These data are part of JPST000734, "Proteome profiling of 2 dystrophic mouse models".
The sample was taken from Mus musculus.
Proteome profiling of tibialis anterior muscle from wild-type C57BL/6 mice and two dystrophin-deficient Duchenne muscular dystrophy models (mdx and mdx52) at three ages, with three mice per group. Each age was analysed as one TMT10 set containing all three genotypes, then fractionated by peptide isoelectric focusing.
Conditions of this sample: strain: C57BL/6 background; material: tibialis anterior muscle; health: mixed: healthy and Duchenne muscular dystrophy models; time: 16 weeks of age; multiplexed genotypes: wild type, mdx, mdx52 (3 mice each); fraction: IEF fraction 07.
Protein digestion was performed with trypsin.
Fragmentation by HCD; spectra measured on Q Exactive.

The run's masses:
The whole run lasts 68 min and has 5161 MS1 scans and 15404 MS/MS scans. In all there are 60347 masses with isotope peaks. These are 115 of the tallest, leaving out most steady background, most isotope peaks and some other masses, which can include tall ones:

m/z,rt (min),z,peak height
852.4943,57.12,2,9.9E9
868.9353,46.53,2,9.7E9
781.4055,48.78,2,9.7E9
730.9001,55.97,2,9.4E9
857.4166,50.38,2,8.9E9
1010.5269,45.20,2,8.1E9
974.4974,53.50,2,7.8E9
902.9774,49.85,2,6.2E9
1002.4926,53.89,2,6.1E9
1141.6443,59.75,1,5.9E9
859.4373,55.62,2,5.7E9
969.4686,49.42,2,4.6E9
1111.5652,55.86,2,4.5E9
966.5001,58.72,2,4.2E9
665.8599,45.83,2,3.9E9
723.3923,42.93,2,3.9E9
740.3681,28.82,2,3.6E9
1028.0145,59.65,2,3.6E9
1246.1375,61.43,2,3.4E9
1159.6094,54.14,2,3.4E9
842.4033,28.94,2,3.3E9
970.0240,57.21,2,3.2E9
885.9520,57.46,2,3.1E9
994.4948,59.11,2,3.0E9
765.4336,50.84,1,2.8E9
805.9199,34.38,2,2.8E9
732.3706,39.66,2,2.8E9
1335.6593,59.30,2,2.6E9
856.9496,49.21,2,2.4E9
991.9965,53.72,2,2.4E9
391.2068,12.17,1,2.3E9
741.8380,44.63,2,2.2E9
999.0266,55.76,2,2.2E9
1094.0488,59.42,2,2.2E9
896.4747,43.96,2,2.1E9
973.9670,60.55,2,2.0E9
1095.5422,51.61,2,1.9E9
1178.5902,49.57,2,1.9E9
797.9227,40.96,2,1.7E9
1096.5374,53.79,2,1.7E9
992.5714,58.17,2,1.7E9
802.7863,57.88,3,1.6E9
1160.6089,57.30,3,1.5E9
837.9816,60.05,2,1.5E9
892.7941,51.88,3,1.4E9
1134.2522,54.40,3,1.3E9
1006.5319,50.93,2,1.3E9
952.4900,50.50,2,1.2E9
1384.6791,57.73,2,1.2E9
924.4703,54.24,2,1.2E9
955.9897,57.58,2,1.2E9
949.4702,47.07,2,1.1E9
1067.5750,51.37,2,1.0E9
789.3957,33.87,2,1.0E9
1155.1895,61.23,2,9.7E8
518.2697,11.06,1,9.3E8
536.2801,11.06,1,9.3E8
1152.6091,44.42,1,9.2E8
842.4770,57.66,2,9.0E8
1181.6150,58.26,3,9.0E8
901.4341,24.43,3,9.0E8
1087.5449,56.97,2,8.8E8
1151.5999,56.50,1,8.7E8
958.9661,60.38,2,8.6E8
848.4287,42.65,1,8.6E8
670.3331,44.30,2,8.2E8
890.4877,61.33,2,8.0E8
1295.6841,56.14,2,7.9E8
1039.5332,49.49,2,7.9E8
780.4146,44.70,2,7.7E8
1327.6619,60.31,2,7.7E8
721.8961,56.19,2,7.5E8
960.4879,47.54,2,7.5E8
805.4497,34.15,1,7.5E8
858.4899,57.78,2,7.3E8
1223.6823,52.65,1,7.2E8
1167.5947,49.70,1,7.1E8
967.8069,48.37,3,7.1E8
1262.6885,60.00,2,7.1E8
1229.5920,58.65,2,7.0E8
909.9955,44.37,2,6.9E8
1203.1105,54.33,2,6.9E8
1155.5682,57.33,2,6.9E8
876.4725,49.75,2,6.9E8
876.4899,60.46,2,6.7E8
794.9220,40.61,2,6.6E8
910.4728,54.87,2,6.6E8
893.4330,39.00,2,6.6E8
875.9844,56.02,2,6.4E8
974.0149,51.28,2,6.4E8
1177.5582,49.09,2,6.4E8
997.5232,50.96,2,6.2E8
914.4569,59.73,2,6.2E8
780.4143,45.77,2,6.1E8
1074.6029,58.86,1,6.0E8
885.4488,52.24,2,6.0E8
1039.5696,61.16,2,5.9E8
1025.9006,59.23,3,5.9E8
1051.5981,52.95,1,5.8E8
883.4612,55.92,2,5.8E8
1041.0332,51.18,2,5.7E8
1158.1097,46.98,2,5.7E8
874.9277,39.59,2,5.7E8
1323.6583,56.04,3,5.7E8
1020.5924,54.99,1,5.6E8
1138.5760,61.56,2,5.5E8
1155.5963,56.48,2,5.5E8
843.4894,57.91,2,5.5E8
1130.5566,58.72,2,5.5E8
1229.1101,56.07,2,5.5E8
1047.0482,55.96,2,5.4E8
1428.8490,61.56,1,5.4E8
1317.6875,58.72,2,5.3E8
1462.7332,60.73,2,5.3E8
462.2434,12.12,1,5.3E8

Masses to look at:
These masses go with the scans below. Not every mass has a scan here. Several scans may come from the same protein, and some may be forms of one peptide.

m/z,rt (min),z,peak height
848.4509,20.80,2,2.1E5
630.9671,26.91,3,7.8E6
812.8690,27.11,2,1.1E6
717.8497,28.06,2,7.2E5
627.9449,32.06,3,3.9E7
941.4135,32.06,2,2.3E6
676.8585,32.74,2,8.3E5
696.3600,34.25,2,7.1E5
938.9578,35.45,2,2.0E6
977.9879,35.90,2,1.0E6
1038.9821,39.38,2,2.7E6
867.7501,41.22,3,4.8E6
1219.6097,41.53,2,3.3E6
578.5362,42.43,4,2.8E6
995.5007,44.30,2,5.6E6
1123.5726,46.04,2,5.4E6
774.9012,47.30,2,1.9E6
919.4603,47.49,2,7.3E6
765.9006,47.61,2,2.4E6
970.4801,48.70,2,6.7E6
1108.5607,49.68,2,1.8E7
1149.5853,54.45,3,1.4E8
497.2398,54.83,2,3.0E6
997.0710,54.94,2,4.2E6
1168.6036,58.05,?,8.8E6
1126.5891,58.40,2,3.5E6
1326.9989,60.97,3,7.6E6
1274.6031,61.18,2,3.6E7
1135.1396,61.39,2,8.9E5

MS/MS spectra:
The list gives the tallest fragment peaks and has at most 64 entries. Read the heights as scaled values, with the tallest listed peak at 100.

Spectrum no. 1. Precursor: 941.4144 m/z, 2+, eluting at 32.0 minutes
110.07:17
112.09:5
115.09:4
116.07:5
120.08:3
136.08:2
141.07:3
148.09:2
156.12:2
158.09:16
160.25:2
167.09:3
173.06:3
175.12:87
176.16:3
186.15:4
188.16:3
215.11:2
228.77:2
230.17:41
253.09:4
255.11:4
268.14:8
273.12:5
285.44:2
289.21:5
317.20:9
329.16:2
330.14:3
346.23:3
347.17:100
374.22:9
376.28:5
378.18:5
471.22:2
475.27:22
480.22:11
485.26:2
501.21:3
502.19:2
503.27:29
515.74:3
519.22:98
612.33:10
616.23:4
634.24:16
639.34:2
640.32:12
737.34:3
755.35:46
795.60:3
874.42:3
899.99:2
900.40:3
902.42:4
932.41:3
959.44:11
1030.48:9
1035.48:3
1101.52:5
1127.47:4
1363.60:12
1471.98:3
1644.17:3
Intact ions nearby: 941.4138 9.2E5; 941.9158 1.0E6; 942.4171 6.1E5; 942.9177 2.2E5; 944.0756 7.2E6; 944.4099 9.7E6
Identified fragments: y1 at 175.12, y3 at 347.17, y5 at 519.22, y6 at 634.24, y11 at 1127.47, b1 at 317.20, b2 at 374.22, b3 at 503.27, b4 at 640.32, b5 at 755.35, b6 at 902.42, b7 at 959.44, b8 at 1030.48, b8^2 at 515.74, b9 at 1101.52, b11 at 1363.60, y1-NH3 at 158.09, y2-NH3 at 273.12, y3-H2O at 329.16, y3-NH3 at 330.14, y5-H2O at 501.21, y5-NH3 at 502.19, y6-H2O at 616.23, b3-H2O at 485.26, b5-H2O at 737.34, a1 at 289.21, a2 at 346.23, a3 at 475.27, a4 at 612.33, a6 at 874.42, precursor-H2O^2 at 932.41, int DG at 173.06, int HD at 253.09, imm. H at 110.07, imm. R-NH3 at 112.09, imm. F at 120.08, whole tag at 230.17
Ranking: {"[TMT6plex]-SGEHDFGAAFDGDGDR": "secure"}

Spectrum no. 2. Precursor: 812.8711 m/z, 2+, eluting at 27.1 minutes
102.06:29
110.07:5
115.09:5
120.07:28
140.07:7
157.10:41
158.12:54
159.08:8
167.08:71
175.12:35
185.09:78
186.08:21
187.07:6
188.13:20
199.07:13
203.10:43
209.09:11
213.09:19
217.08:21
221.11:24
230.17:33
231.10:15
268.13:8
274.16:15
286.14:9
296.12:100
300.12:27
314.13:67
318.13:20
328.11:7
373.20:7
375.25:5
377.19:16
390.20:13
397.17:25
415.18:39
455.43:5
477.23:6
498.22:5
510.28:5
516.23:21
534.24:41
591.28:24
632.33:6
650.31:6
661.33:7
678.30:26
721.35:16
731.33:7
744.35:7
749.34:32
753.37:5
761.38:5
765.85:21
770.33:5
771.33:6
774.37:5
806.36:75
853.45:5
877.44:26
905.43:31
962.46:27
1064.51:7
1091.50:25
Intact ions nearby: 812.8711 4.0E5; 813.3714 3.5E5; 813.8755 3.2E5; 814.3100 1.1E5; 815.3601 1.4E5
Identified fragments: y1 at 120.07, y2 at 221.11, y5 at 534.24, b1 at 390.20, b2 at 477.23, b3 at 591.28, b4 at 678.30, b5 at 749.34, b6 at 806.36, b7 at 905.43, b8 at 962.46, b9 at 1091.50, y1-H2O at 102.06, y2-H2O at 203.10, y5-H2O at 516.23, b5-H2O at 731.33, a4 at 650.31, a5 at 721.35, a7 at 877.44, int VGE-H2O at 268.13, int VGE at 286.14, int EPS-H2O at 296.12, int SET-H2O at 300.12, int EPS at 314.13, int SET at 318.13, int PSET at 415.18, whole tag at 230.17
Ranking: {"[TMT6plex]-C[Carbamidomethyl]SNSAGVGEPSETT": "secure"}

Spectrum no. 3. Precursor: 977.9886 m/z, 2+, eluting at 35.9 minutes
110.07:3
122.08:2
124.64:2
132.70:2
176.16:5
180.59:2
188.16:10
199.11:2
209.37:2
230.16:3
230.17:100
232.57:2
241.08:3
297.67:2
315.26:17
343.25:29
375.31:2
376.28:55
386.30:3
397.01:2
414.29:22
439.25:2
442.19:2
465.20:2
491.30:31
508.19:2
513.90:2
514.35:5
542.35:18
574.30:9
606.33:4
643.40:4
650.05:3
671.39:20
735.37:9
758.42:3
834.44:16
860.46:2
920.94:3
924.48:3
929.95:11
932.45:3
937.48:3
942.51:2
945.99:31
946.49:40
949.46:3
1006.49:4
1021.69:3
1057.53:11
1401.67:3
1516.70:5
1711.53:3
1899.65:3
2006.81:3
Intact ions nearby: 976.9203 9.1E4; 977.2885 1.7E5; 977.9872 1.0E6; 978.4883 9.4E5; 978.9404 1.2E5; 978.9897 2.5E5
Identified fragments: y1 at 376.28, y2 at 491.30, y3 at 606.33, y4 at 735.37, y5 at 834.44, y6 at 949.46, b1 at 343.25, b2 at 414.29, b3 at 542.35, b4 at 671.39, b5 at 758.42, b7-CH4SO at 942.51, b8-CH4SO at 1057.53, a1 at 315.26, a2 at 386.30, a3 at 514.35, a4 at 643.40, precursor-CH4SO^2 at 945.99, whole tag at 230.17, precursor-CH4SO^2 iso1 at 946.49
Ranking: {"[TMT6plex]-LAQESTM[Oxidation]DVEN[Deamidated]DK[TMT6plex]": "secure"}

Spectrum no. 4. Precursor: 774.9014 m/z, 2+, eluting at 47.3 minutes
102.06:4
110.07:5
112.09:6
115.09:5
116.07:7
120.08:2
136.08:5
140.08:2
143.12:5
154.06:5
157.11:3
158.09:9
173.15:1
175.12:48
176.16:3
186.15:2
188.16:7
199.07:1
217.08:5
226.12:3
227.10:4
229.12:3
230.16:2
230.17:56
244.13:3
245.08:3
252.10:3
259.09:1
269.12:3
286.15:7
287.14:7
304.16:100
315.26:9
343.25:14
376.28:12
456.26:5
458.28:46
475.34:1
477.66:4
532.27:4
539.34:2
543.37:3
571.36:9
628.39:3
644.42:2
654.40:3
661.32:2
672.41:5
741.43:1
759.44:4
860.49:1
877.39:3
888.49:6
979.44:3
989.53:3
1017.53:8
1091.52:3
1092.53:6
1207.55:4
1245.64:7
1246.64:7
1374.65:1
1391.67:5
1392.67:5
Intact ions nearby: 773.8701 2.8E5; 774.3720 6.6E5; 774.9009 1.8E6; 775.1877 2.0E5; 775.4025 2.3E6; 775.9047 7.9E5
Identified fragments: y1 at 175.12, y2 at 304.16, y4 at 532.27, y5 at 661.32, y7 at 877.39, y9 at 1091.52, b1 at 343.25, b2 at 458.28, b3 at 571.36, b4 at 672.41, b5 at 759.44, b6 at 888.49, b7 at 1017.53, b9 at 1245.64, y1-H2O at 157.11, y1-NH3 at 158.09, y2-H2O at 286.15, y2-NH3 at 287.14, b4-H2O at 654.40, b5-H2O at 741.43, a1 at 315.26, a3 at 543.37, a4 at 644.42, a6 at 860.49, a7 at 989.53, int SE-H2O at 199.07, int SE at 217.08, int DL at 229.12, int DE at 245.08, int EE at 259.09, imm. E at 102.06, imm. R-NH3 at 112.09, whole tag at 230.17, b9 iso1 at 1246.64
Ranking: {"[TMT6plex]-LDLTSEELDER": "secure"}

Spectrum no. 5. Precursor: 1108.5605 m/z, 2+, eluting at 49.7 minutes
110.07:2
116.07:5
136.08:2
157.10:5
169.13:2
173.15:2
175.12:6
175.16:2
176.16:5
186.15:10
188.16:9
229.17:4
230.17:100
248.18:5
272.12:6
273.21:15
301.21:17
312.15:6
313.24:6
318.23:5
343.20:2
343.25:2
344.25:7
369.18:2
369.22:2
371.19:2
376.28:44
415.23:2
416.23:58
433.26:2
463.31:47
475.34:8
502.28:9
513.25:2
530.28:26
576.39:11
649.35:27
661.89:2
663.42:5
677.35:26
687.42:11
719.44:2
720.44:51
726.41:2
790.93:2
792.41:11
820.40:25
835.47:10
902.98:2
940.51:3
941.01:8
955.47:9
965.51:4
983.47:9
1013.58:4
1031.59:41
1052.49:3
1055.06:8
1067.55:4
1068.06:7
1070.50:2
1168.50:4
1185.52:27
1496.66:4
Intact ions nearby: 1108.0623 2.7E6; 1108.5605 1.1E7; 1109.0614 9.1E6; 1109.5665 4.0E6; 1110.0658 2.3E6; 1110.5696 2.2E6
Identified fragments: y1 at 376.28, y2 at 463.31, y3 at 576.39, y4 at 663.42, y5 at 720.44, y6 at 835.47, y8 at 1031.59, b1 at 301.21, b2 at 416.23, b3 at 530.28, b4 at 677.35, b5 at 820.40, b6 at 983.47, b7 at 1070.50, b8 at 1185.52, b11 at 1496.66, y8-H2O at 1013.58, b3-NH3 at 513.25, b7-H2O at 1052.49, b8-NH3 at 1168.50, a1 at 273.21, a3 at 502.28, a4 at 649.35, a5 at 792.41, a6 at 955.47, int VDG at 272.12, int DPV at 312.15, int PVDG at 369.18, imm. Y at 136.08, whole tag at 230.17
Ranking: {"[TMT6plex]-ADNFE[Methyl]YSDPVDGSISK[TMT6plex]": "probable"}

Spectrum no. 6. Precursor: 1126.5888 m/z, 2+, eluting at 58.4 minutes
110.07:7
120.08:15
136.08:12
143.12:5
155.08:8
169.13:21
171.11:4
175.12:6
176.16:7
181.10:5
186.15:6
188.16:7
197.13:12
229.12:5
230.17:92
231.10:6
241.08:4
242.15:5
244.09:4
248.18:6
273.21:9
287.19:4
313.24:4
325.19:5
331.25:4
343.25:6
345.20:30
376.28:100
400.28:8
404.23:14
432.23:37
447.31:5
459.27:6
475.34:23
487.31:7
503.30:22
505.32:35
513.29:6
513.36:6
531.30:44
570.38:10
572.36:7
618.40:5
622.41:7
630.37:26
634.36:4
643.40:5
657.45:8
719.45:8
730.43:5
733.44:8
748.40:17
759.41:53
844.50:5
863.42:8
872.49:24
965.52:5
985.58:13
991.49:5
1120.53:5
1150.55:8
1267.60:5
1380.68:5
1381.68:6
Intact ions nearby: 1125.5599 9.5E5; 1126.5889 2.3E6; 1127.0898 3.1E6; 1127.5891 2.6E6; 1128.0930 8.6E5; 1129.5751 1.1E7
Identified fragments: y1 at 376.28, y2 at 505.32, y3 at 634.36, y4 at 748.40, y5 at 863.42, y6 at 991.49, y7 at 1120.53, y8 at 1267.60, y9 at 1380.68, b1 at 345.20, b2 at 432.23, b3 at 531.30, b4 at 630.37, b5 at 759.41, b6 at 872.49, b7 at 985.58, y2-H2O at 487.31, b3-H2O at 513.29, a2 at 404.23, a3 at 503.30, a6 at 844.50, int VE at 229.12, int QD at 244.09, imm. F at 120.08, whole tag at 230.17, y9 iso1 at 1381.68
Ranking: {"[TMT6plex]-DSVVEILFEQDNEEK[TMT6plex]": "secure"}

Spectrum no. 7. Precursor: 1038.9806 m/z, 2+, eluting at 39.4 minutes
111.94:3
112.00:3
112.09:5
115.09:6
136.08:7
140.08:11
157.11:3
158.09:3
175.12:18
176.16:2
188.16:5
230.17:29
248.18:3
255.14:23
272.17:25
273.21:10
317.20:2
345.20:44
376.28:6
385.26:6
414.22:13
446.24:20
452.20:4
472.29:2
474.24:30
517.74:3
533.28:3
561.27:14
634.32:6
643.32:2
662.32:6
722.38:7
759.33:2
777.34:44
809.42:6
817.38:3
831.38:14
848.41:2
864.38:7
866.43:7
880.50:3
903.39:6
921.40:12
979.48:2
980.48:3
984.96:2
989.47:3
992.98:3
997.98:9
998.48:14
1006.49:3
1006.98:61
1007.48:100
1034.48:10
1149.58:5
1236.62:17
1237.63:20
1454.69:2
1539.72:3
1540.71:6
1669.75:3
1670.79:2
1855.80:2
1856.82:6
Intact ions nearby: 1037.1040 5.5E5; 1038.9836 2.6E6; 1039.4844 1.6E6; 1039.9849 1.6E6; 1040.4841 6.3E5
Identified fragments: y1 at 175.12, y2 at 272.17, y3 at 385.26, y4 at 472.29, y6 at 722.38, y7 at 809.42, b1 at 345.20, b2 at 474.24, b3 at 561.27, b4 at 662.32, b5 at 777.34, b6 at 864.38, b7 at 921.40, b8 at 1034.48, y1-H2O at 157.11, y1-NH3 at 158.09, y2-NH3 at 255.14, y9-CH4SO at 979.48, y12-CH4SO at 1236.62, y15-CH4SO at 1539.72, b5-H2O at 759.33, b7-H2O at 903.39, a1 at 317.20, a2 at 446.24, a3 at 533.28, a4 at 634.32, a8 at 1006.49, precursor-CH4SO^2 at 1006.98, imm. R-NH3 at 112.09, imm. Y at 136.08, whole tag at 230.17, y9-CH4SO iso1 at 980.48, precursor-CH4SO^2 iso1 at 1007.48, y12-CH4SO iso1 at 1237.63
Ranking: {"[TMT6plex]-DESTDSGLSM[Oxidation]SSYSIPR": "secure"}

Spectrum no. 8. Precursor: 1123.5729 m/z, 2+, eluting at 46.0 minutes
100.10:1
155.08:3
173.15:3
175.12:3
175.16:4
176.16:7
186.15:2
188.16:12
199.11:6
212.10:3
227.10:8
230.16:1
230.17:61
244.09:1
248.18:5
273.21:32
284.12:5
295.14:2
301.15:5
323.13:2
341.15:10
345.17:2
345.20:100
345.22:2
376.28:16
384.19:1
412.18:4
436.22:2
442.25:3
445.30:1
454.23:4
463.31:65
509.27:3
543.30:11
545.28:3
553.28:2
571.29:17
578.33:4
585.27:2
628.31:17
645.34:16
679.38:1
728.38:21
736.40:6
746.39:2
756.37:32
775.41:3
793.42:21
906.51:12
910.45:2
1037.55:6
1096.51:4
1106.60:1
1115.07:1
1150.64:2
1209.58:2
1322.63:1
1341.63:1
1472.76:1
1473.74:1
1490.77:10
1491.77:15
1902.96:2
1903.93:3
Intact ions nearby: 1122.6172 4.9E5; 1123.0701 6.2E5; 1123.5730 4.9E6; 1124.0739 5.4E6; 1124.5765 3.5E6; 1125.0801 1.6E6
Identified fragments: y1 at 376.28, y2 at 463.31, y3 at 578.33, y4 at 679.38, y5 at 736.40, y6 at 793.42, y7 at 906.51, y8 at 1037.55, y9 at 1150.64, y13 at 1490.77, b1 at 345.20, b2 at 442.25, b3 at 571.29, b4 at 628.31, b5 at 756.37, b7 at 910.45, b9 at 1096.51, b10 at 1209.58, y2-H2O at 445.30, y6-H2O at 775.41, y13-H2O at 1472.76, y13-NH3 at 1473.74, b3-H2O at 553.28, b11-H2O at 1322.63, a3 at 543.30, a5 at 728.38, precursor-NH3^2 at 1115.07, int PG at 155.08, int PE-CO at 199.11, int PGG at 212.10, int PE at 227.10, int GGE at 244.09, int PEG at 284.12, int PGGE at 341.15, int PEGQ at 412.18, int PGGEL at 454.23, int PGGELM at 585.27, whole tag at 230.17, y13 iso1 at 1491.77
Ranking: {"[TMT6plex]-DPEGQPGGELMLGGTDSK[TMT6plex]": "secure"}

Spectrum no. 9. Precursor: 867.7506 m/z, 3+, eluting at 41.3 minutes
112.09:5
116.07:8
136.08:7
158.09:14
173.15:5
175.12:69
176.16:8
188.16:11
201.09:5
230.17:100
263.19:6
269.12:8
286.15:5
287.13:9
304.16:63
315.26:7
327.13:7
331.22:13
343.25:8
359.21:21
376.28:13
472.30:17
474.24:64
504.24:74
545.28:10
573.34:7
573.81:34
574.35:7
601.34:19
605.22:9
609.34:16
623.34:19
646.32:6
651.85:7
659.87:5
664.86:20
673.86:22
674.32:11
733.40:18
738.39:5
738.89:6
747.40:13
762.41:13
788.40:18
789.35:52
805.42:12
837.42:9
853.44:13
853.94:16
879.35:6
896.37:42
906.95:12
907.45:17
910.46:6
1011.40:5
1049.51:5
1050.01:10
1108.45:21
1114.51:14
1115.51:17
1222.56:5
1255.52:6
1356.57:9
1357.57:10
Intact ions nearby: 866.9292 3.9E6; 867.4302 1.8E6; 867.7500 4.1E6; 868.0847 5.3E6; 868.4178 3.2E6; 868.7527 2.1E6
Identified fragments: y1 at 175.12, y2 at 304.16, y4 at 504.24, y7 at 896.37, y8 at 1011.40, y9 at 1108.45, y10 at 1255.52, y11 at 1356.57, y13^2 at 906.95, b1 at 359.21, b2 at 474.24, b3 at 545.28, b4 at 674.32, b5 at 789.35, b6^2 at 573.81, b7^2 at 623.34, b8^2 at 673.86, b9^2 at 747.40, b11^2 at 853.44, b12^2 at 910.46, b14^2 at 1049.51, y1-NH3 at 158.09, y2-H2O at 286.15, y2-NH3 at 287.13, y7-NH3 at 879.35, b8-H2O^2 at 664.86, b9-H2O^2 at 738.39, b9-NH3^2 at 738.89, a1 at 331.22, a4 at 646.32, int AE at 201.09, int PDN at 327.13, int PDNYD at 605.22, imm. R-NH3 at 112.09, imm. Y at 136.08, whole tag at 230.17, b11^2 iso1 at 853.94, y13^2 iso1 at 907.45, b14^2 iso1 at 1050.01, y11 iso1 at 1357.57
Ranking: {"[TMT6plex]-EDAEDK[TMT6plex]VTFPDNYDAEER": "secure"}

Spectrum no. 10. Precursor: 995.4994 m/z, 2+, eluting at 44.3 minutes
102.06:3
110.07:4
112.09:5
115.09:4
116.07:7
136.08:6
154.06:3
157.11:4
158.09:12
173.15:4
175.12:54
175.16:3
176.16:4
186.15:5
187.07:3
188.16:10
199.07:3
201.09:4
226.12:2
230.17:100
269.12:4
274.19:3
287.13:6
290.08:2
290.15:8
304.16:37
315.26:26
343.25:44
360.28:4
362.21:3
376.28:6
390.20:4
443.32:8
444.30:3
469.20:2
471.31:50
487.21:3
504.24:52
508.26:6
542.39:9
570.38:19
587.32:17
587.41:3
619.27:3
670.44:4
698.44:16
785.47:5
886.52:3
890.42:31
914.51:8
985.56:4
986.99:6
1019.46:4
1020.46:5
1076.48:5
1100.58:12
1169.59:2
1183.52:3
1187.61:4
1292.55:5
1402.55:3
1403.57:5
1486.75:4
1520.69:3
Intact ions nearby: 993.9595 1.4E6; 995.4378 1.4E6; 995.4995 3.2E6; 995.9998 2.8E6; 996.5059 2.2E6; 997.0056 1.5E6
Identified fragments: y1 at 175.12, y2 at 304.16, y4 at 504.24, y5 at 619.27, y8 at 890.42, y10 at 1076.48, y12 at 1292.55, b1 at 343.25, b2 at 471.31, b3 at 570.38, b4 at 698.44, b5 at 785.47, b6 at 914.51, b7 at 985.56, b8 at 1100.58, b9 at 1187.61, b12 at 1486.75, y1-H2O at 157.11, y1-NH3 at 158.09, y2-NH3 at 287.13, y4-NH3 at 487.21, b9-H2O at 1169.59, a1 at 315.26, a2 at 443.32, a3 at 542.39, a4 at 670.44, a6 at 886.52, precursor-NH3^2 at 986.99, int AD at 187.07, int EA at 201.09, imm. E at 102.06, imm. R-NH3 at 112.09, whole tag at 230.17
Ranking: {"[TMT6plex]-LQVQSEADSLADAEER": "secure"}

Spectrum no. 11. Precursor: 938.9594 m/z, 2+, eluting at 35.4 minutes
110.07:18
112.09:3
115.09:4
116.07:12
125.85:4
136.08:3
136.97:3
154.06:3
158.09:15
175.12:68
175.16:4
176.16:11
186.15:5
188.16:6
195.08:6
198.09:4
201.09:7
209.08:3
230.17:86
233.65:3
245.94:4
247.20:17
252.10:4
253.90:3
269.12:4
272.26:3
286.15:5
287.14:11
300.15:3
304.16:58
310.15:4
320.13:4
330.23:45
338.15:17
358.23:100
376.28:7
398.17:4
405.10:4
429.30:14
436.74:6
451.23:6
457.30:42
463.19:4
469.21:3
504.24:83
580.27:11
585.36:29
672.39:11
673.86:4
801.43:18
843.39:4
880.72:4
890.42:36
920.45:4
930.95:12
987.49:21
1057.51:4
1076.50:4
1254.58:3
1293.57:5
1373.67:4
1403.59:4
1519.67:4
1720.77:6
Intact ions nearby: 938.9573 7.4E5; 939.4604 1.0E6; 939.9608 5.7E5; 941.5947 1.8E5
Relative to scan 10, the neutral mass is about 113.08 Da lighter. Recurring here: scan 10's y1, y2, y4 and y8. Shifted by that mass: that scan's b2 to 358.23 (b1 here), b3 to 457.30 (b2 here), b4 to 585.36 (b3 here), b5 to 672.39 (b4 here), b6 to 801.43 (b5 here).
Identified fragments: y1 at 175.12, y2 at 304.16, y4 at 504.24, y8 at 890.42, b1 at 358.23, b2 at 457.30, b3 at 585.36, b4 at 672.39, b5 at 801.43, b7 at 987.49, b11 at 1373.67, y1-NH3 at 158.09, y2-H2O at 286.15, y2-NH3 at 287.14, y13-NH3 at 1403.59, a1 at 330.23, a2 at 429.30, int EA at 201.09, int LAD at 300.15, imm. R-NH3 at 112.09, whole tag at 230.17
Ranking: {"[TMT6plex]-QVQSEADSLADAEER": "secure"}

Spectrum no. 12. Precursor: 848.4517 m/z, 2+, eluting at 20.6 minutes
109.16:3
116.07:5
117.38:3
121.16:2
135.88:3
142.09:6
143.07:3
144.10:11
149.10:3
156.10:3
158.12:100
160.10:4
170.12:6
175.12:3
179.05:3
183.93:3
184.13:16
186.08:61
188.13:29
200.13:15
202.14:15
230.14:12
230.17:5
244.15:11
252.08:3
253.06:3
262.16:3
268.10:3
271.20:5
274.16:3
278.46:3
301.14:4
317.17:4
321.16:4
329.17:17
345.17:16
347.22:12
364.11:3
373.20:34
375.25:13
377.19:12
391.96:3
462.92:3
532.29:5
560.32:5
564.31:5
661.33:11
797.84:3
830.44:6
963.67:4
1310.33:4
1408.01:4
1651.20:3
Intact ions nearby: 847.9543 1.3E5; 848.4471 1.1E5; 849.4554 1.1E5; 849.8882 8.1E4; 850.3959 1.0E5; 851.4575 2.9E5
Identified fragments: nothing assigned
Ranking: no reliable match

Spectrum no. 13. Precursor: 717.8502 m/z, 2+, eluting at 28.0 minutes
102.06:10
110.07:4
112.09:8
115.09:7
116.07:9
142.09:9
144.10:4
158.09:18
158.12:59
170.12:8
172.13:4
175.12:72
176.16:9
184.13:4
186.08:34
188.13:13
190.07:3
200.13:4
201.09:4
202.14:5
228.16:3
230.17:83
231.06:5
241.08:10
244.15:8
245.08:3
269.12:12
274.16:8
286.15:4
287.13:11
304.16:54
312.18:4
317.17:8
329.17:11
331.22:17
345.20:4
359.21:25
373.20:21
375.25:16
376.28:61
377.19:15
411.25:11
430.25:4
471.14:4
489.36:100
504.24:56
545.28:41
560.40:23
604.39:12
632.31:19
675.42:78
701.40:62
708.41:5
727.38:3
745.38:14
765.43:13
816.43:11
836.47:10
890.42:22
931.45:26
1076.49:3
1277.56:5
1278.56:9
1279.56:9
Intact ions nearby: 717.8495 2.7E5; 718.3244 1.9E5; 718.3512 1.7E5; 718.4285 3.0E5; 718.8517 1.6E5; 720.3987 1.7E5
Against scan 11, this peptide measures about 442.22 Da lighter. Recurring here: scan 11's y1, y2, y4 and y8. Shifted by that mass: that scan's b5 to 359.21 (b1 here), b7 to 545.28 (b3 here), b11 to 931.45 (b7 here).
Identified fragments: y1 at 175.12, y2 at 304.16, y4 at 504.24, y8 at 890.42, y10 at 1076.49, b1 at 359.21, b2 at 430.25, b3 at 545.28, b4 at 632.31, b6 at 816.43, b7 at 931.45, y1-NH3 at 158.09, y2-H2O at 286.15, y2-NH3 at 287.13, b5-H2O at 727.38, a1 at 331.22, imm. E at 102.06, imm. R-NH3 at 112.09, whole tag at 230.17
Ranking: {"[TMT6plex]-EADSLADAEER": "secure"}

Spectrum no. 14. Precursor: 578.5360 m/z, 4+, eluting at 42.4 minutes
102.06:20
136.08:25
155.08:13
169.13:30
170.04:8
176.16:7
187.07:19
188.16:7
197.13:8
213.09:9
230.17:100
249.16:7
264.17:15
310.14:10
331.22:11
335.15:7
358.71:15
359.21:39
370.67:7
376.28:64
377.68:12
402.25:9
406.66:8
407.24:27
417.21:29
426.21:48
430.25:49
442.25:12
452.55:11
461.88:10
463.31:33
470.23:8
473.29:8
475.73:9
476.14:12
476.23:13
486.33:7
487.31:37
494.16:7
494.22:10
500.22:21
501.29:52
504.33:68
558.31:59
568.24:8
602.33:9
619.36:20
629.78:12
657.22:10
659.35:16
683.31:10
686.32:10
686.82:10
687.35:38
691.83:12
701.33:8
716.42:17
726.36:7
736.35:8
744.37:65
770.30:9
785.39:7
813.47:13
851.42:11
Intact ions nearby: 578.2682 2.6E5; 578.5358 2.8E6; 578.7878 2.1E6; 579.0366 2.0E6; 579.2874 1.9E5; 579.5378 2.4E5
Identified fragments: y1 at 376.28, y2 at 504.33, y3 at 619.36, y4 at 716.42, y4^2 at 358.71, y5 at 813.47, y5^2 at 407.24, y8^2 at 629.78, y9^2 at 686.32, b1 at 359.21, b2 at 430.25, b3 at 501.29, b4 at 558.31, b5 at 687.35, b6 at 744.37, y2-H2O at 486.33, y2-NH3 at 487.31, y3-NH3 at 602.33, b6-H2O at 726.36, a1 at 331.22, a2 at 402.25, a3 at 473.29, a5 at 659.35, int GP at 155.08, int PV-CO at 169.13, int GE at 187.07, int PV at 197.13, int PD at 213.09, int PPD at 310.14, imm. E at 102.06, imm. Y at 136.08, whole tag at 230.17, y9^2 iso1 at 686.82
Ranking: {"[TMT6plex]-EAAGEGPVLYEDPPDQK[TMT6plex] with a potassium ion in place of a proton (+37.956 Da) (unlocalised)": "probable"}

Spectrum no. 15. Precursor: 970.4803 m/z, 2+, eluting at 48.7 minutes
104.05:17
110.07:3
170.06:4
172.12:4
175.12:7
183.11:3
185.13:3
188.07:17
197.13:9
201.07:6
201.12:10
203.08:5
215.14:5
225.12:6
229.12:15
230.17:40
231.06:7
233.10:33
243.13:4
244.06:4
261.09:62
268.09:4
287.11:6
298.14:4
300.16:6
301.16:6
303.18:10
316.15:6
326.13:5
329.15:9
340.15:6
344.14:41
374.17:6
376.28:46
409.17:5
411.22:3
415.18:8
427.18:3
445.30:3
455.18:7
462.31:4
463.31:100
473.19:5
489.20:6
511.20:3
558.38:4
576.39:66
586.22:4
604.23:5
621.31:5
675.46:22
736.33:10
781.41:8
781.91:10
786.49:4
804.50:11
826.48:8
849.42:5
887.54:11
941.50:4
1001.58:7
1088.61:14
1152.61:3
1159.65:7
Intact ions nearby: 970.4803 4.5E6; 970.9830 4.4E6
Identified fragments: y1 at 376.28, y2 at 463.31, y3 at 576.39, y4 at 675.46, y5 at 804.50, y8 at 1152.61, b2 at 261.09, b3 at 374.17, b4 at 489.20, b5 at 604.23, y2-H2O at 445.30, y3-H2O at 558.38, y5-H2O at 786.49, y6-CH4SO at 887.54, y7-CH4SO at 1001.58, y8-CH4SO at 1088.61, y9-CH4SO at 1159.65, b5-H2O at 586.22, a2 at 233.10, int IS-H2O at 183.11, int LA at 185.13, int IS at 201.12, int EI-CO at 215.14, int EI-H2O at 225.12, int ID at 229.12, int DD at 231.06, int EI at 243.13, int DLA at 300.16, int IDD at 344.14, int DDLA at 415.18, int EIDD at 473.19, imm. M at 104.05, whole tag at 230.17
Ranking: {"MEIDDLASNM[Oxidation]EVISK[TMT6plex]": "secure"}

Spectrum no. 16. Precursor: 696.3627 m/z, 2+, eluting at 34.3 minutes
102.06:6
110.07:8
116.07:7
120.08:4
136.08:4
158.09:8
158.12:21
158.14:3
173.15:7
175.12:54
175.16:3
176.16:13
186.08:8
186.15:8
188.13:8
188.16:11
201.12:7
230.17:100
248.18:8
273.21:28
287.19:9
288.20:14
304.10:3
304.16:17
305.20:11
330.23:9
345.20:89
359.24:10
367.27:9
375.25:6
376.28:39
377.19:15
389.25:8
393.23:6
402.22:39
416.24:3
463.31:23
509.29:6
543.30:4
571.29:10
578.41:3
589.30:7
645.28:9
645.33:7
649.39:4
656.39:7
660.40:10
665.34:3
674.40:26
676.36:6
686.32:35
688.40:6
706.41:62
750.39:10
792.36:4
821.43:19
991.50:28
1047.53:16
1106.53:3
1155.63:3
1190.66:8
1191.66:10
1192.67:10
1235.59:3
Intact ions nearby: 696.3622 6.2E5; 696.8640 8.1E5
Identified fragments: y1 at 376.28, y2 at 463.31, y3 at 649.39, y4 at 706.41, y5 at 821.43, y7 at 1047.53, b1 at 345.20, b3 at 571.29, b4 at 686.32, y4-H2O at 688.40, y5-H2O^2 at 402.22, a3 at 543.30, imm. E at 102.06, whole tag at 230.17
Ranking: {"[TMT6plex]-DPEN[Deamidated]GWSK[TMT6plex]": "secure"}

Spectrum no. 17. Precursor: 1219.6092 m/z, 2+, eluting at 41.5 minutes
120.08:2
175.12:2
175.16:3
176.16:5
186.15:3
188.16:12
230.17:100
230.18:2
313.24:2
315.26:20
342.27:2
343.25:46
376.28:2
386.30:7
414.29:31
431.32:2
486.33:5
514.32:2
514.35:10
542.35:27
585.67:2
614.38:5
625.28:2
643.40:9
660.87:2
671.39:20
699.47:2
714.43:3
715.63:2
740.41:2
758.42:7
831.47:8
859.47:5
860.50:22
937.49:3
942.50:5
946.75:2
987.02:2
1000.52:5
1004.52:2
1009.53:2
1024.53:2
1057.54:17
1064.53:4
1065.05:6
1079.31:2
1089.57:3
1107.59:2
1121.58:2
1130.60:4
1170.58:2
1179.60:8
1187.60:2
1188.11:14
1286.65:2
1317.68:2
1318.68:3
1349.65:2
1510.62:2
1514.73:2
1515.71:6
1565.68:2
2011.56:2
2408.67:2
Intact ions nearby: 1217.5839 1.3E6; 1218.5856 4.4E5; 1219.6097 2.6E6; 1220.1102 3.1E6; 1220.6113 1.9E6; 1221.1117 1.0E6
Against scan 3, this peptide measures about 483.24 Da heavier. The peaks in common include scan 3's b1, b2, b3, b4 and b5. Shifted by that mass: scan 3's y3 to 1089.57 (y7 here), y5 to 1317.68 (y9 here).
Identified fragments: y5 at 860.50, y7 at 1089.57, y9 at 1317.68, b1 at 343.25, b2 at 414.29, b3 at 542.35, b4 at 671.39, b5 at 758.42, b6 at 859.47, b10 at 1349.65, b5-H2O at 740.41, b8-CH4SO at 1057.54, a1 at 315.26, a2 at 386.30, a3 at 514.35, a4 at 643.40, a6 at 831.47, int K[TMT6plex]Q at 486.33, int K[TMT6plex]QQ at 614.38, whole tag at 230.17, y9 iso1 at 1318.68
Ranking: {"[TMT6plex]-LAQESTM[Oxidation]DVENDK[TMT6plex]QQLD": "secure"}

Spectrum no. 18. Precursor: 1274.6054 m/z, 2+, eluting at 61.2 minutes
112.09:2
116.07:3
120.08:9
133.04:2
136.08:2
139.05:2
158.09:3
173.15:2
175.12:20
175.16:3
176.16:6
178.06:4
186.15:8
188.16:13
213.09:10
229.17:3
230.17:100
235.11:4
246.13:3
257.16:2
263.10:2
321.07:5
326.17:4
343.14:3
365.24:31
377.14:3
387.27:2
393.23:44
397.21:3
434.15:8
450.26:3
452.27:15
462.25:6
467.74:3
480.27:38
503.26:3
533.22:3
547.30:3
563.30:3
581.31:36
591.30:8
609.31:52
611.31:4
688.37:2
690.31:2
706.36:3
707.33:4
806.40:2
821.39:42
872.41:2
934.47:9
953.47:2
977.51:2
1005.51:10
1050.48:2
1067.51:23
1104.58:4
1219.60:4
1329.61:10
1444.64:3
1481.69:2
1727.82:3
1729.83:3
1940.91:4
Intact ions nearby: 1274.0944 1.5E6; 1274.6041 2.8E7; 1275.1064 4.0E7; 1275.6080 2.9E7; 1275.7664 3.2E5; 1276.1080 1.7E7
Identified fragments: y1 at 175.12, y3 at 387.27, y4 at 547.30, y5 at 707.33, y6 at 806.40, y7 at 953.47, y8 at 1067.51, y10 at 1329.61, y11 at 1444.64, y14 at 1727.82, b1 at 393.23, b2 at 480.27, b3 at 609.31, b4 at 706.36, b5 at 821.39, b6 at 934.47, b7 at 1005.51, b8 at 1104.58, b9 at 1219.60, b11 at 1481.69, y1-NH3 at 158.09, y2-NH3 at 257.16, y5-NH3 at 690.31, y8-NH3 at 1050.48, b2-H2O at 462.25, b3-H2O at 591.30, a1 at 365.24, a2 at 452.27, a3 at 581.31, a7 at 977.51, int PD at 213.09, int DF-CO at 235.11, int DF at 263.10, int C[Carbamidomethyl]C[Carbamidomethyl] at 321.07, int PDL at 326.17, int FDN at 377.14, int PDLA at 397.21, int C[Carbamidomethyl]C[Carbamidomethyl]L at 434.15, int VC[Carbamidomethyl]C[Carbamidomethyl]L at 533.22, int PDLAVD at 611.31, imm. R-NH3 at 112.09, imm. F at 120.08, imm. C(cam) at 133.04, imm. Y at 136.08, whole tag at 230.17
Ranking: {"[TMT6plex]-YSEPDLAVDFDNFVC[Carbamidomethyl]C[Carbamidomethyl]LVR": "secure"}

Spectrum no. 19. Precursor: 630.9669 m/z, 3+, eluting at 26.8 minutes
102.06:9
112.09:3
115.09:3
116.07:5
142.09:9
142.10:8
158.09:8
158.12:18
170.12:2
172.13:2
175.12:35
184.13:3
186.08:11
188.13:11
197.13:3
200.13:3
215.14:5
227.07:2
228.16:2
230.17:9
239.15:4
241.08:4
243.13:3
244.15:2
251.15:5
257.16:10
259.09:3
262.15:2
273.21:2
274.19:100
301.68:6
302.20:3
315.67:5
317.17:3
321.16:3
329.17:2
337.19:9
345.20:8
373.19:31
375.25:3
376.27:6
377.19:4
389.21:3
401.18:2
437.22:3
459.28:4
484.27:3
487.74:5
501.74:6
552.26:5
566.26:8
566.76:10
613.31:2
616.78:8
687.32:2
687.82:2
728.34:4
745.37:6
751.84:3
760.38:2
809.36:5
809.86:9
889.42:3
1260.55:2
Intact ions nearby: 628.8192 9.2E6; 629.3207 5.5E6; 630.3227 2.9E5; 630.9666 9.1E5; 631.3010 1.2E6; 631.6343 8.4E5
Identified fragments: y1 at 175.12, y2 at 274.19, y3 at 389.21, y6 at 760.38, y7 at 889.42, b1 at 345.20, b2^2 at 251.15, b3^2 at 315.67, b4 at 745.37, b4^2 at 373.19, b5^2 at 437.22, b6^2 at 501.74, b7^2 at 566.26, b8 at 1260.55, b9^2 at 687.32, b10^2 at 751.84, b11^2 at 809.36, y1-NH3 at 158.09, y2-NH3 at 257.16, b2-NH3 at 484.27, b3-NH3 at 613.31, b4-NH3 at 728.34, int EL-CO at 215.14, int EE-H2O at 241.08, int EL at 243.13, int EE at 259.09, int RED at 401.18, imm. E at 102.06, imm. R-NH3 at 112.09, whole tag at 230.17, b7^2 iso1 at 566.76, b9^2 iso1 at 687.82, b11^2 iso1 at 809.86
Ranking: {"[TMT6plex]-DREDQEEELEDVR": "secure"}

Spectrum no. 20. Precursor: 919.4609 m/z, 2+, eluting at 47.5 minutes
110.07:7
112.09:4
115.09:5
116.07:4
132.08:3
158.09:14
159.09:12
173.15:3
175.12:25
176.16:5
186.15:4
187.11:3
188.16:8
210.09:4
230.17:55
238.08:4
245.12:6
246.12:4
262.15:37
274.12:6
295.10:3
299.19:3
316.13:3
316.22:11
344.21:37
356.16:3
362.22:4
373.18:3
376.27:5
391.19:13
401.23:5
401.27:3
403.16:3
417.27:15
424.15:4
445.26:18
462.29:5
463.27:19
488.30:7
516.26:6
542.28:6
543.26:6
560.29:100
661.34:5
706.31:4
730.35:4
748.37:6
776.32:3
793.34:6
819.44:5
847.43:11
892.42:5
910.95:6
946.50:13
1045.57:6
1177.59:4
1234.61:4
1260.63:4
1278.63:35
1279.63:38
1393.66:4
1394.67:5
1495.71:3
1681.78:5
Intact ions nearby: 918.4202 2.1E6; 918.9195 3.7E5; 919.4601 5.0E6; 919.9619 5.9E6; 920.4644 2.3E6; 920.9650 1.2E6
Identified fragments: y1 at 175.12, y2 at 262.15, y3 at 391.19, y5 at 706.31, y6 at 793.34, y7 at 892.42, y10 at 1177.59, y11 at 1278.63, y12 at 1393.66, b1 at 344.21, b2 at 445.26, b3 at 560.29, b4 at 661.34, b5 at 748.37, b6 at 847.43, b7 at 946.50, b8 at 1045.57, y1-NH3 at 158.09, y2-NH3 at 245.12, y3-H2O at 373.18, y6-NH3 at 776.32, y11-H2O at 1260.63, b3-H2O at 542.28, b3-NH3 at 543.26, b5-H2O at 730.35, a1 at 316.22, a2 at 417.27, a6 at 819.44, precursor-NH3^2 at 910.95, int SV at 187.11, int SW-CO at 246.12, int SW at 274.12, int WE at 316.13, int SWE at 403.16, imm. R-NH3 at 112.09, imm. W at 159.09, whole tag at 230.17, y11 iso1 at 1279.63, y12 iso1 at 1394.67
Ranking: {"[TMT6plex]-NTDTSVVVSWEESR": "secure"}

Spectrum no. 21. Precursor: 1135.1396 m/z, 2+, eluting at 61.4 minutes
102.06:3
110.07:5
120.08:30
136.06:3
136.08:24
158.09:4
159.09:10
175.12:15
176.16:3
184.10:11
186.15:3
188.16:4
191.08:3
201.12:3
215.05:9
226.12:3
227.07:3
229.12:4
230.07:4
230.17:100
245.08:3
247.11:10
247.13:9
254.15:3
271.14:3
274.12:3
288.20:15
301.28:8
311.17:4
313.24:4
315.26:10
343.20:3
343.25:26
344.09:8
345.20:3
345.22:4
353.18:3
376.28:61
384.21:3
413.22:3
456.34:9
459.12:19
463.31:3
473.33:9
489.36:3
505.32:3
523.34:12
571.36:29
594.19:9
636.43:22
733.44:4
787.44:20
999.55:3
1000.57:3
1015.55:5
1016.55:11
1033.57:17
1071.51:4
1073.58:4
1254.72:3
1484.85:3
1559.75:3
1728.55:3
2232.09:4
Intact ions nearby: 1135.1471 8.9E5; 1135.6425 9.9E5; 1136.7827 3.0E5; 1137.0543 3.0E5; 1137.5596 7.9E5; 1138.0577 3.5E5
Identified fragments: y1 at 376.28, y2 at 523.34, y3 at 636.43, y9 at 1254.72, b1 at 343.25, b2 at 456.34, b3 at 571.36, b5 at 787.44, b7 at 1015.55, y4-H2O at 733.44, a1 at 315.26, imm. F at 120.08, whole tag at 230.17
Ranking: {"[TMT6plex]-LLDTDLDGVVTFDLFK[TMT6plex]": "secure"}

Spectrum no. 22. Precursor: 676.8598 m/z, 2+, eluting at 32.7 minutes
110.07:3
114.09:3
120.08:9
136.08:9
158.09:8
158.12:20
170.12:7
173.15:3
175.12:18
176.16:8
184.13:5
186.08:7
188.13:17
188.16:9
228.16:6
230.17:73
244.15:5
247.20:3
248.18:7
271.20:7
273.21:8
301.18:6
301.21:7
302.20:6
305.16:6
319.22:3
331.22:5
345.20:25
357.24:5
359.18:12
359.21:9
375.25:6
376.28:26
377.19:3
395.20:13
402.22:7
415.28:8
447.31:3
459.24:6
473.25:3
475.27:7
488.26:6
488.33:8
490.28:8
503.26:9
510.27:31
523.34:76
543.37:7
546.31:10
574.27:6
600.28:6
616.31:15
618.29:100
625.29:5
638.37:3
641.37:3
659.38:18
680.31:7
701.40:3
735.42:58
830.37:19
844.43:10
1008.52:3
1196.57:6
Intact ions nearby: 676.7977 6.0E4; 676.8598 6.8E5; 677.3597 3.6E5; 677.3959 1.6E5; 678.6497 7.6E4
Identified fragments: y1 at 376.28, y2 at 523.34, y3 at 638.37, y4 at 735.42, y7 at 1008.52, b1 at 345.20, b2 at 402.22, b3 at 503.26, b4 at 618.29, b6 at 830.37, y4-H2O^2 at 359.21, b4-H2O at 600.28, a3 at 475.27, imm. F at 120.08, whole tag at 230.17
Ranking: {"[TMT6plex]-N[Deamidated]GTDPDFK[TMT6plex]": "secure"}

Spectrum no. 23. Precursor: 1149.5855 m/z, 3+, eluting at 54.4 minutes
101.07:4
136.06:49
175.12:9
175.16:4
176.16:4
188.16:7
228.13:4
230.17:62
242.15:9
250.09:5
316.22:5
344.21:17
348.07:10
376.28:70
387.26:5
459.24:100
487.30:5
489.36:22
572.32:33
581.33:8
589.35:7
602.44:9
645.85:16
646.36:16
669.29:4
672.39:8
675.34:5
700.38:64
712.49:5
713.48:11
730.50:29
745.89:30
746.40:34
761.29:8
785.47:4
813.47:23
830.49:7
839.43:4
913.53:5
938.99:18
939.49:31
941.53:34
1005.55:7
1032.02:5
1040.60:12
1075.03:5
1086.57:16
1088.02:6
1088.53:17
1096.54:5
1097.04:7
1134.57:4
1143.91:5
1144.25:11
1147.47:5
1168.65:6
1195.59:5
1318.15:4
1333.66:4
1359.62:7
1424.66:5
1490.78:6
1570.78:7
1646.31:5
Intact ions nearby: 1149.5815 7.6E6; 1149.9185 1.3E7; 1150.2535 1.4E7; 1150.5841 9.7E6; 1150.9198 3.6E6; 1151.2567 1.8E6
Identified fragments: y1 at 376.28, y2 at 489.36, y3 at 602.44, y4 at 730.50, y6 at 1005.55, y7^2 at 581.33, y8^2 at 645.85, y10 at 1490.78, y10^2 at 745.89, y14^2 at 938.99, y16^2 at 1032.02, y17^2 at 1096.54, b1 at 344.21, b2 at 459.24, b3 at 572.32, b4 at 700.38, b5 at 813.47, b6 at 941.53, b7 at 1040.60, b8 at 1168.65, b12 at 1570.78, y4-H2O at 712.49, y4-NH3 at 713.48, y17-NH3^2 at 1088.02, a1 at 316.22, a4 at 672.39, a5 at 785.47, a6 at 913.53, precursor-NH3^3 at 1143.91, int QV at 228.13, int LQ at 242.15, imm. Q at 101.07, whole tag at 230.17, y8^2 iso1 at 646.36, y10^2 iso1 at 746.40, y14^2 iso1 at 939.49, y17^2 iso1 at 1097.04, precursor-NH3^3 iso1 at 1144.25
Ranking: {"[TMT6plex]-NDLQLQVQSEADSLADAEERC[Carbamidomethyl]DQLIK[TMT6plex]": "secure"}

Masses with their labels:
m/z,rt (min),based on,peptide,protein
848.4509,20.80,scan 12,not assigned,-
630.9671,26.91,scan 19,[TMT6plex]-DREDQEEELEDVR,Myo18b
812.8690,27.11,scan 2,[TMT6plex]-C[Carbamidomethyl]SNSAGVGEPSETT,Myom1
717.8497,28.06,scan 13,[TMT6plex]-EADSLADAEER,Myh1 (or a close relative)
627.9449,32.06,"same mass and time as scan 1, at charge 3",[TMT6plex]-SGEHDFGAAFDGDGDR,Pgm1
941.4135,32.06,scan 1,[TMT6plex]-SGEHDFGAAFDGDGDR,Pgm1
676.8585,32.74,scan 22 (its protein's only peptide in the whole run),[TMT6plex]-N[Deamidated]GTDPDFK[TMT6plex],Diaph1 (rests on one peptide)
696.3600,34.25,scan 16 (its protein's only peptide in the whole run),[TMT6plex]-DPEN[Deamidated]GWSK[TMT6plex],Klhl31 (rests on one peptide)
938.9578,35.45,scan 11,[TMT6plex]-QVQSEADSLADAEER,Myh1 (or a close relative)
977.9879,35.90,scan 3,[TMT6plex]-LAQESTM[Oxidation]DVEN[Deamidated]DK[TMT6plex],Myh1
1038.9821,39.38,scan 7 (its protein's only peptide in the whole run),[TMT6plex]-DESTDSGLSM[Oxidation]SSYSIPR,Yap1 (rests on one peptide)
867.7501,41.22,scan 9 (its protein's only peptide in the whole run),[TMT6plex]-EDAEDK[TMT6plex]VTFPDNYDAEER,Adprhl1 (rests on one peptide)
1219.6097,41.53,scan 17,[TMT6plex]-LAQESTM[Oxidation]DVENDK[TMT6plex]QQLD,Myh1
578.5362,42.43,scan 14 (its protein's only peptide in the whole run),"[TMT6plex]-EAAGEGPVLYEDPPDQK[TMT6plex] plus a potassium ion in place of a proton (+37.956 Da), site not determined",Apex1 (rests on one peptide)
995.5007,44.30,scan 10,[TMT6plex]-LQVQSEADSLADAEER,Myh1 (or a close relative)
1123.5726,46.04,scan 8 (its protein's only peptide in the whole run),[TMT6plex]-DPEGQPGGELMLGGTDSK[TMT6plex],Ctsd (rests on one peptide)
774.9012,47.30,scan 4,[TMT6plex]-LDLTSEELDER,Myo18b
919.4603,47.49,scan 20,[TMT6plex]-NTDTSVVVSWEESR,Myom1
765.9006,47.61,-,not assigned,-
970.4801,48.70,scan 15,MEIDDLASNM[Oxidation]EVISK[TMT6plex],Myh1
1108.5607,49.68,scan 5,[TMT6plex]-ADNFE[Methyl]YSDPVDGSISK[TMT6plex],Pgm1
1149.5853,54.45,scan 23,[TMT6plex]-NDLQLQVQSEADSLADAEERC[Carbamidomethyl]DQLIK[TMT6plex],Myh1
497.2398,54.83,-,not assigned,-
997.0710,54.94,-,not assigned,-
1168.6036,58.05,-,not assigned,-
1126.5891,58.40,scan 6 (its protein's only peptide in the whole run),[TMT6plex]-DSVVEILFEQDNEEK[TMT6plex],Actr10 (rests on one peptide)
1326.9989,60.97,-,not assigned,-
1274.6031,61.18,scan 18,[TMT6plex]-YSEPDLAVDFDNFVC[Carbamidomethyl]C[Carbamidomethyl]LVR,Capn1
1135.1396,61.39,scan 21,[TMT6plex]-LLDTDLDGVVTFDLFK[TMT6plex],Capn1

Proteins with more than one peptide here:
- Scans 1 and 5: 2 peptides of Phosphoglucomutase-1 (Pgm1, Q9D0F9). These scans cover residues 278-293 and 471-486 of its 562 residues.
- Scans 2 and 20: 2 peptides of Myomesin-1 (Myom1, Q62234). These scans cover residues 694-707 and 730-743 of its 1667 residues.
- Scans 3, 10, 11, 13, 15, 17 and 23: 7 peptides of Myosin-1 (Myh1, Q5SX40). These scans cover residues 892-917, 1068-1084 and 1233-1247 of its 1942 residues. 3 of the peptides could also come from a close relative.
- Scans 4 and 19: 2 peptides of Myosin XVIIIb (Myo18b, E9PV66). These scans cover residues 1324-1334 and 1775-1787 of its 2605 residues.
- Scans 18 and 21: 2 peptides of Calpain-1 catalytic subunit (Capn1, O35350). These scans cover residues 662-680 and 690-705 of its 713 residues.